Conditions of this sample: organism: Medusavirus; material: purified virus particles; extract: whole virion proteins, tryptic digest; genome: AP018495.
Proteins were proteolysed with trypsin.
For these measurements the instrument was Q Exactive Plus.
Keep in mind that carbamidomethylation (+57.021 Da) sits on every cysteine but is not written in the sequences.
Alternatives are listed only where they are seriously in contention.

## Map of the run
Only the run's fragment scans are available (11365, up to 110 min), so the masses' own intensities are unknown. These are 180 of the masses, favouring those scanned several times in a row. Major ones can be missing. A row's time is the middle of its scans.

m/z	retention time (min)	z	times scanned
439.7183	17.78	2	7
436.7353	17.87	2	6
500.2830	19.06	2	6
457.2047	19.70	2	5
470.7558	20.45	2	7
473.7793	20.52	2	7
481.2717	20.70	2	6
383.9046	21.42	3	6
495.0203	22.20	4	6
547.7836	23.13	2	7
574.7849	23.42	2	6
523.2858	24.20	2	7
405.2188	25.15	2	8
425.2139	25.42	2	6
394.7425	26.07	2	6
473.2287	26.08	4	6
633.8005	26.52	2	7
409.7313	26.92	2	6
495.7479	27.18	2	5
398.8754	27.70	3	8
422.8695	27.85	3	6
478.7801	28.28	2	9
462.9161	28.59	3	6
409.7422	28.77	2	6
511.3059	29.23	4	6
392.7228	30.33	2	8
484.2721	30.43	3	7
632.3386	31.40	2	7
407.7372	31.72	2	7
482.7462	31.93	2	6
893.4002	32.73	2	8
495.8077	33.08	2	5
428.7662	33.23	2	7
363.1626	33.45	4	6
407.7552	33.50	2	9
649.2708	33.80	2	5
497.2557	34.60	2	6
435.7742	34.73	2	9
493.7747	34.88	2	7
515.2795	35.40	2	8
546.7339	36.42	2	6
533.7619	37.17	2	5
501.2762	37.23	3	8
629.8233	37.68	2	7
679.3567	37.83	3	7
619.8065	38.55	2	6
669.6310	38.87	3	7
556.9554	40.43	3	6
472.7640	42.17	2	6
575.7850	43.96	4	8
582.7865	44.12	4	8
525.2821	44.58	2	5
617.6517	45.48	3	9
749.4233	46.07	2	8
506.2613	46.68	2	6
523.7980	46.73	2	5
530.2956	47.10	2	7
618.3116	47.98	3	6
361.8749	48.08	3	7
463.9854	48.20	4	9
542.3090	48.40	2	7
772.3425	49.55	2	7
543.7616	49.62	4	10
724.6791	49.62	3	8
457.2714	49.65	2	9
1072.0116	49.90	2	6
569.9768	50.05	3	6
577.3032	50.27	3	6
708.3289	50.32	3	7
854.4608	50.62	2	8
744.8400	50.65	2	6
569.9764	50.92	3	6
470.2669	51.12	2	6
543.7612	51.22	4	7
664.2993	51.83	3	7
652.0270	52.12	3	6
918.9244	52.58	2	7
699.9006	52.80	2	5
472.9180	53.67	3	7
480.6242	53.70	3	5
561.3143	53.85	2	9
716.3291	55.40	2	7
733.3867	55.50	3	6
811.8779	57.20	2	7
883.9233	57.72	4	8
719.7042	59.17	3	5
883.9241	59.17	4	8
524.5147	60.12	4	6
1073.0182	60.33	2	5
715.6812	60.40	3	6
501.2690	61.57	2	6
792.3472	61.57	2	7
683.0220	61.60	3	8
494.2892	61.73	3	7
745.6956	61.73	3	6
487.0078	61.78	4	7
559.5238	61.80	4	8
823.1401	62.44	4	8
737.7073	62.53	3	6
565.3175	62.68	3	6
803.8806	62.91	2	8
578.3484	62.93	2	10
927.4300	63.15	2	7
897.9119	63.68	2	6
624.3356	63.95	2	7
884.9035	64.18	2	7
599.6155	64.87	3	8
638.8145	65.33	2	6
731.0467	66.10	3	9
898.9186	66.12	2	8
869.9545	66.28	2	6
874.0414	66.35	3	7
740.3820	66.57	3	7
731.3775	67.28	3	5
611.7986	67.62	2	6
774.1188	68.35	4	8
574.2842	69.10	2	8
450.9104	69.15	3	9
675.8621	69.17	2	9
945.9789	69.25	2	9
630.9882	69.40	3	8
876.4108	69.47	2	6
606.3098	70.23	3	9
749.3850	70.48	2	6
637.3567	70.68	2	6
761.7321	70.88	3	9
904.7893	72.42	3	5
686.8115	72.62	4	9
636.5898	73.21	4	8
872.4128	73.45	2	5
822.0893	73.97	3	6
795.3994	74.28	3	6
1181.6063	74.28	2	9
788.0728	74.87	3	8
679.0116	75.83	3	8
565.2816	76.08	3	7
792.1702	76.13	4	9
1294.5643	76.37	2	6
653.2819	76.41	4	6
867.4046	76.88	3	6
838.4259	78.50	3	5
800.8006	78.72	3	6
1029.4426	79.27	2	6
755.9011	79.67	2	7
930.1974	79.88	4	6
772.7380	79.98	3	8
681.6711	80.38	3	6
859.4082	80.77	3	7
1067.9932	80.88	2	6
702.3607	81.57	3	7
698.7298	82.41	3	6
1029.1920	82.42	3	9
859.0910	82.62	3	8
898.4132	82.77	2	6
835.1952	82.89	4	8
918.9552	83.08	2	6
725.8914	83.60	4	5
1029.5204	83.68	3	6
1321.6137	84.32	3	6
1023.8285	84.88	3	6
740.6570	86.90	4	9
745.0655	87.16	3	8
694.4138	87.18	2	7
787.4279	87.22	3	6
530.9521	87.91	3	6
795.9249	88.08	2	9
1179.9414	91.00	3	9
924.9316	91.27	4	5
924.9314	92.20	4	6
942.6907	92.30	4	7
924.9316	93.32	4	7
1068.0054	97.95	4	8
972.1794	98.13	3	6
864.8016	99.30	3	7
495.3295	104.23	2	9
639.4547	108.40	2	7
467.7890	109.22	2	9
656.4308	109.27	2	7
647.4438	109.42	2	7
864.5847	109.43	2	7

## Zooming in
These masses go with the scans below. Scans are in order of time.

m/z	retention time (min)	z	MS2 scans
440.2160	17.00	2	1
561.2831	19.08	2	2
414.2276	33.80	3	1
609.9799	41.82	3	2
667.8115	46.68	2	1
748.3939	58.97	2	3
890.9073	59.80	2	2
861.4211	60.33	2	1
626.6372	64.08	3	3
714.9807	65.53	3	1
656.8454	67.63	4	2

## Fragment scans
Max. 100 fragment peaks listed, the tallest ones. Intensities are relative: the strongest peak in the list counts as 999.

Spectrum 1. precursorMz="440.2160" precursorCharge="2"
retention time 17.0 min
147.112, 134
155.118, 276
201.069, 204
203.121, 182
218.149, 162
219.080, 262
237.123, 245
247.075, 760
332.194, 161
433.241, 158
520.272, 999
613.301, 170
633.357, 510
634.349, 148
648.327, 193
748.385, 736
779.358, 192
First choice: MDISTNAK
Estimated confidence: 0.99
Matched peaks: 147.11 = y1 | 218.15 = y2 | 332.19 = y3 | 433.24 = y4 | 520.27 = y5 | 633.36 = y6 | 748.39 = y7 | 247.08 = b2 | 219.08 = a2

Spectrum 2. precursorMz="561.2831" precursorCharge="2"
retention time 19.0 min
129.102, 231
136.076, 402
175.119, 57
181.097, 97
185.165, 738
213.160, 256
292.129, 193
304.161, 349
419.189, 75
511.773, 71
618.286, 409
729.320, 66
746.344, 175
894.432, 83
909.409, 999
First choice: IVYQAQDER
Estimated confidence: 0.99
Matched peaks: 175.12 = y1 | 304.16 = y2 | 419.19 = y3 | 618.29 = y5 | 746.34 = y6 | 909.41 = y7 | 213.16 = b2 | 729.32 = y6-NH3 | 185.17 = a2 | 292.13 = internal-YQ | 136.08 = imm(Y)

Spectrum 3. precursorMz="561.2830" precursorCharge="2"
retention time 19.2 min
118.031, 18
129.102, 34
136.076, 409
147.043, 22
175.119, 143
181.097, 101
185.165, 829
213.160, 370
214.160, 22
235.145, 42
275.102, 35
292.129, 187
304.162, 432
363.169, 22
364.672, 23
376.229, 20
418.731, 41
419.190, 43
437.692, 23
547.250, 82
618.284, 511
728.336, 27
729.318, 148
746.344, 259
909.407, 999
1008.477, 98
The same precursor as scan 2 and at about the same time. Recurring here: scan 2's b2, y1, y2, y3, y5, y6 and y7.
First choice: IVYQAQDER
Estimated confidence: 0.99
Matched peaks: 175.12 = y1 | 304.16 = y2 | 419.19 = y3 | 547.25 = y4 | 618.28 = y5 | 746.34 = y6 | 909.41 = y7 | 1008.48 = y8 | 213.16 = b2 | 728.34 = y6-H2O | 729.32 = y6-NH3 | 364.67 = y6-H2O^2 | 185.17 = a2 | 292.13 = internal-YQ | 363.17 = internal-YQA | 136.08 = imm(Y)

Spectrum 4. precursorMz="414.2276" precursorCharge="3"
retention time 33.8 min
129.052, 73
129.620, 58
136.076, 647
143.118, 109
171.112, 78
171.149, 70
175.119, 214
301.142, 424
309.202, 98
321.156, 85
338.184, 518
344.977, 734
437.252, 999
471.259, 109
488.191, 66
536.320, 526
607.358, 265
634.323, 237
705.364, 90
First choice: DKAVGYAVVYR
Estimated confidence: 0.99
Matched peaks: 175.12 = y1 | 338.18 = y2 | 437.25 = y3 | 536.32 = y4 | 607.36 = y5 | 471.26 = b5 | 634.32 = b6 | 705.36 = b7 | 321.16 = y2-NH3 | 143.12 = internal-AV-CO | 171.11 = internal-AV | 136.08 = imm(Y)

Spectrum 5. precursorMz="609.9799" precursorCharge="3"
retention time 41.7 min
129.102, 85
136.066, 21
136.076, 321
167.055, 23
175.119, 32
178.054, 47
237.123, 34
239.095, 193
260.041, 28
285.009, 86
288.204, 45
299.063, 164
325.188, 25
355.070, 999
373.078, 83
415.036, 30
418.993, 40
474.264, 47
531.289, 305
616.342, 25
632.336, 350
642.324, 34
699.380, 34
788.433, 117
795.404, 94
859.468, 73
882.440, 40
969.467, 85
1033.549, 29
First choice: KPGAVYTAASSYTGGELR
Estimated confidence: 0.99
Matched peaks: 175.12 = y1 | 288.20 = y2 | 474.26 = y4 | 531.29 = y5 | 632.34 = y6 | 795.40 = y7 | 882.44 = y8 | 969.47 = y9 | 616.34 = b6 | 788.43 = b8 | 859.47 = b9 | 1033.55 = b11 | 699.38 = b7-H2O | 325.19 = internal-PGAV | 136.08 = imm(Y)

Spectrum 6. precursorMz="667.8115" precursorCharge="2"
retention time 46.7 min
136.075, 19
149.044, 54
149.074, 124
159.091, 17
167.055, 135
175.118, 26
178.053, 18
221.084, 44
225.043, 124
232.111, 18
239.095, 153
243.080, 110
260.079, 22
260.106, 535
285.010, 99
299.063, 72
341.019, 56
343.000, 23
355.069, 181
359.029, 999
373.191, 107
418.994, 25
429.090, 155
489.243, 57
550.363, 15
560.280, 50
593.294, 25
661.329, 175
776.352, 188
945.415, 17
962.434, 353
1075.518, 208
First choice: MQIWDTAGQER
Estimated confidence: 0.99
Matched peaks: 175.12 = y1 | 489.24 = y4 | 560.28 = y5 | 661.33 = y6 | 776.35 = y7 | 962.43 = y8 | 1075.52 = y9 | 260.11 = b2 | 373.19 = b3 | 945.42 = y8-NH3 | 243.08 = b2-NH3 | 232.11 = a2 | 159.09 = imm(W)

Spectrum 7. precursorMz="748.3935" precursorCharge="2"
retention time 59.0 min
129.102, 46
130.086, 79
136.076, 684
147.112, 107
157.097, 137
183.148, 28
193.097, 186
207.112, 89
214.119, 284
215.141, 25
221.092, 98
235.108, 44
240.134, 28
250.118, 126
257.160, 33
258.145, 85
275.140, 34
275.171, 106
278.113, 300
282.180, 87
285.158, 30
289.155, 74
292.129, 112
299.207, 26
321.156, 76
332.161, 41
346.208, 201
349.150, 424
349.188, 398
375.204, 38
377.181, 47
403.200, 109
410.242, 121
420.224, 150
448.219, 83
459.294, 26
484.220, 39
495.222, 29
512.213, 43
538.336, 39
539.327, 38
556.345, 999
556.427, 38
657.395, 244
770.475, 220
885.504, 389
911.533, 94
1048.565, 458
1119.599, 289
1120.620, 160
First choice: VGGYAYDLTPLAQK
Estimated confidence: 0.99
Matched peaks: 147.11 = y1 | 275.17 = y2 | 346.21 = y3 | 459.29 = y4 | 556.35 = y5 | 657.40 = y6 | 770.48 = y7 | 885.50 = y8 | 1048.57 = y9 | 1119.60 = y10 | 157.10 = b2 | 214.12 = b3 | 377.18 = b4 | 448.22 = b5 | 130.09 = y1-NH3 | 257.16 = y2-H2O | 258.15 = y2-NH3 | 129.10 = a2 | 349.19 = a4 | 420.22 = a5 | 193.10 = internal-GY-CO | 207.11 = internal-YA-CO | 215.14 = internal-LT | 221.09 = internal-GY | 235.11 = internal-YA | 278.11 = internal-GGY | 282.18 = internal-PLA | 292.13 = internal-GYA | 349.15 = internal-GGYA | 410.24 = internal-PLAQ | 136.08 = imm(Y)

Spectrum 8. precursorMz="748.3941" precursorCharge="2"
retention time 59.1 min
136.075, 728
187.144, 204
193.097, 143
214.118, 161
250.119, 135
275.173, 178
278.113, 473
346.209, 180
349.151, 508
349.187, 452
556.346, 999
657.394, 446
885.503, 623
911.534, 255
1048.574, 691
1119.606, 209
Same precursor as scan 7 and at about the same time. The peaks in common include scan 7's b3, y2, y3, y5, y6, y8, y9 and y10.
First choice: VGGYAYDLTPLAQK
Estimated confidence: 0.99
Matched peaks: 275.17 = y2 | 346.21 = y3 | 556.35 = y5 | 657.39 = y6 | 885.50 = y8 | 1048.57 = y9 | 1119.61 = y10 | 214.12 = b3 | 278.11 = internal-GGY | 349.15 = internal-GGYA | 136.08 = imm(Y)

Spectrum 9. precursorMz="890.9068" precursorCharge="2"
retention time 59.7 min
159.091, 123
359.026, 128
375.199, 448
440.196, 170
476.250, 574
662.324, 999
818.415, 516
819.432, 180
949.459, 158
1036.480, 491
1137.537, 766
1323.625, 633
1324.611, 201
First choice: GTNGQWTSMGVWTGNGK
Estimated confidence: 0.99
Matched peaks: 375.20 = y4 | 476.25 = y5 | 662.32 = y6 | 818.42 = y8 | 949.46 = y9 | 1036.48 = y10 | 1137.54 = y11 | 1323.63 = y12 | 440.20 = b5-H2O | 159.09 = imm(W)

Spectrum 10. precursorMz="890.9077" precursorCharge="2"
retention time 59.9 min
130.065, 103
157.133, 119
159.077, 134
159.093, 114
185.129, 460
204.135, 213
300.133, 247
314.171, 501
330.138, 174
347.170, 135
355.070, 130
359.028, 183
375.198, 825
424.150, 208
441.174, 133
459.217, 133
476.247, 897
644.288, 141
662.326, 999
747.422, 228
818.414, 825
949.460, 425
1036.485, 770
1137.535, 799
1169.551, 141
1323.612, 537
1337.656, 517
Same precursor as scan 9 and at about the same time. Shared peaks include that scan's y4, y5, y6, y8, y9, y10, y11 and y12.
First choice: GTNGQWTSMGVWTGNGK
Estimated confidence: 0.99
Matched peaks: 204.14 = y2 | 375.20 = y4 | 476.25 = y5 | 662.33 = y6 | 818.41 = y8 | 949.46 = y9 | 1036.49 = y10 | 1137.54 = y11 | 1323.61 = y12 | 159.08 = b2 | 330.14 = b4 | 644.29 = b6 | 459.22 = y5-NH3 | 441.17 = b5-NH3 | 159.09 = imm(W)

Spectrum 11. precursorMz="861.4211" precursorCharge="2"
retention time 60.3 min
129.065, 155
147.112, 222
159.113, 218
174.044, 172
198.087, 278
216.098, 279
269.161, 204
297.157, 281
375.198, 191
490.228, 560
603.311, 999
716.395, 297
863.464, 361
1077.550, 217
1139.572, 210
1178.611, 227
First choice: GASVNDTDVFILDNNK
Estimated confidence: 0.99
Matched peaks: 147.11 = y1 | 375.20 = y3 | 490.23 = y4 | 603.31 = y5 | 716.40 = y6 | 863.46 = y7 | 1077.55 = y9 | 1178.61 = y10 | 129.07 = b2 | 216.10 = b3 | 198.09 = b3-H2O | 297.16 = b4-H2O

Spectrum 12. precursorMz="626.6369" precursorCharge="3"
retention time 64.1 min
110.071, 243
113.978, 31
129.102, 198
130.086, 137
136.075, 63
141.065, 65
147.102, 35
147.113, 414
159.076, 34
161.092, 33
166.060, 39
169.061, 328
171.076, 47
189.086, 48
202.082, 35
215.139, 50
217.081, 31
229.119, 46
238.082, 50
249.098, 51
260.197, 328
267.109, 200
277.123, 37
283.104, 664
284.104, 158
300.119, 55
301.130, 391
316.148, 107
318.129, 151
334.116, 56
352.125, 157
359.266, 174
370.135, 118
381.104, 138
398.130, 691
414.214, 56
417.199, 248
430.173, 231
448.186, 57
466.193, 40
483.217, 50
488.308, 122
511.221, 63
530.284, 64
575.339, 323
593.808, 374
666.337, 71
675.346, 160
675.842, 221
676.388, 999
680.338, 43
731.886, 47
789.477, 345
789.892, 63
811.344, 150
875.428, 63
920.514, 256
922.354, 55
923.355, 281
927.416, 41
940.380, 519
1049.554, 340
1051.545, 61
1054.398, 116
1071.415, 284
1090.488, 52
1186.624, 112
First choice: unidentified

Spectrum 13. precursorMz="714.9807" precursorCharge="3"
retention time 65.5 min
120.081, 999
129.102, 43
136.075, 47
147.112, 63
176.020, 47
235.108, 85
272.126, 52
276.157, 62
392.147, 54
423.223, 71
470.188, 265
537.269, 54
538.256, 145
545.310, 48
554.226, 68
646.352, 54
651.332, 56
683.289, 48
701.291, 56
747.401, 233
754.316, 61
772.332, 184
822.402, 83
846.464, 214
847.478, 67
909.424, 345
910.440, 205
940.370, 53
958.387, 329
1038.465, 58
First choice: EAHTDFAADFESGNIDFEK
Estimated confidence: 0.99
Matched peaks: 147.11 = y1 | 276.16 = y2 | 423.22 = y3 | 538.26 = y4 | 651.33 = y5 | 822.40 = y7 | 909.42 = y8 | 1038.47 = y9 | 554.23 = b5 | 701.29 = b6 | 772.33 = b7 | 958.39 = b9 | 129.10 = y1-H2O | 683.29 = b6-H2O | 754.32 = b7-H2O | 940.37 = b9-H2O | 392.15 = internal-DFE | 120.08 = imm(F)

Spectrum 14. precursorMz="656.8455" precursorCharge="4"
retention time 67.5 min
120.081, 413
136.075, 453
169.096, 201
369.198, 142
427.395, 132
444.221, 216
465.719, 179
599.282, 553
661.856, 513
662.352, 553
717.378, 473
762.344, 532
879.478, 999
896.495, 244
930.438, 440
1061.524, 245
First choice: REPTDYVSLIQPAFQPSQVVGHR
Estimated confidence: 0.90
Matched peaks: 369.20 = y3 | 879.48 = y8 | 661.86 = y12^2 | 599.28 = b5 | 762.34 = b6 | 1061.52 = b9 | 717.38 = y13-NH3^2 | 930.44 = b8-H2O | 465.72 = b8-H2O^2 | 169.10 = internal-PA | 444.22 = internal-QPAF | 120.08 = imm(F) | 136.08 = imm(Y) | 662.35 = y12^2 M+1

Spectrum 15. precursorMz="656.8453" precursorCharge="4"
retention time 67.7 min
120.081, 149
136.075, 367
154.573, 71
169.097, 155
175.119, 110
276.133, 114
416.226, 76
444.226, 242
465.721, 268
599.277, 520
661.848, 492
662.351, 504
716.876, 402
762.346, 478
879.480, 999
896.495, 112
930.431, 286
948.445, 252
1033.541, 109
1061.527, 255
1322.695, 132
The same precursor as scan 14 and at about the same time. The peaks in common include scan 14's b5, b6, b9, y8 and y12^2.
First choice: REPTDYVSLIQPAFQPSQVVGHR
Estimated confidence: 0.90
Matched peaks: 175.12 = y1 | 879.48 = y8 | 1322.70 = y12 | 661.85 = y12^2 | 599.28 = b5 | 762.35 = b6 | 948.45 = b8 | 1061.53 = b9 | 716.88 = y13-H2O^2 | 930.43 = b8-H2O | 465.72 = b8-H2O^2 | 169.10 = internal-PA | 276.13 = internal-FQ | 444.23 = internal-QPAF | 120.08 = imm(F) | 136.08 = imm(Y) | 662.35 = y12^2 M+1

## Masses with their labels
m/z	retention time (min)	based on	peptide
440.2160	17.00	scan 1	MDISTNAK
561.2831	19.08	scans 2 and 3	IVYQAQDER
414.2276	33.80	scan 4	DKAVGYAVVYR
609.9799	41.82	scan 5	KPGAVYTAASSYTGGELR
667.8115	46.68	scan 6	MQIWDTAGQER
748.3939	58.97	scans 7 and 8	VGGYAYDLTPLAQK
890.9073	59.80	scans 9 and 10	GTNGQWTSMGVWTGNGK
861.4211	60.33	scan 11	GASVNDTDVFILDNNK
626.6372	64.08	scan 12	not assigned
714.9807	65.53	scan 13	EAHTDFAADFESGNIDFEK
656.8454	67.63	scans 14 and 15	REPTDYVSLIQPAFQPSQVVGHR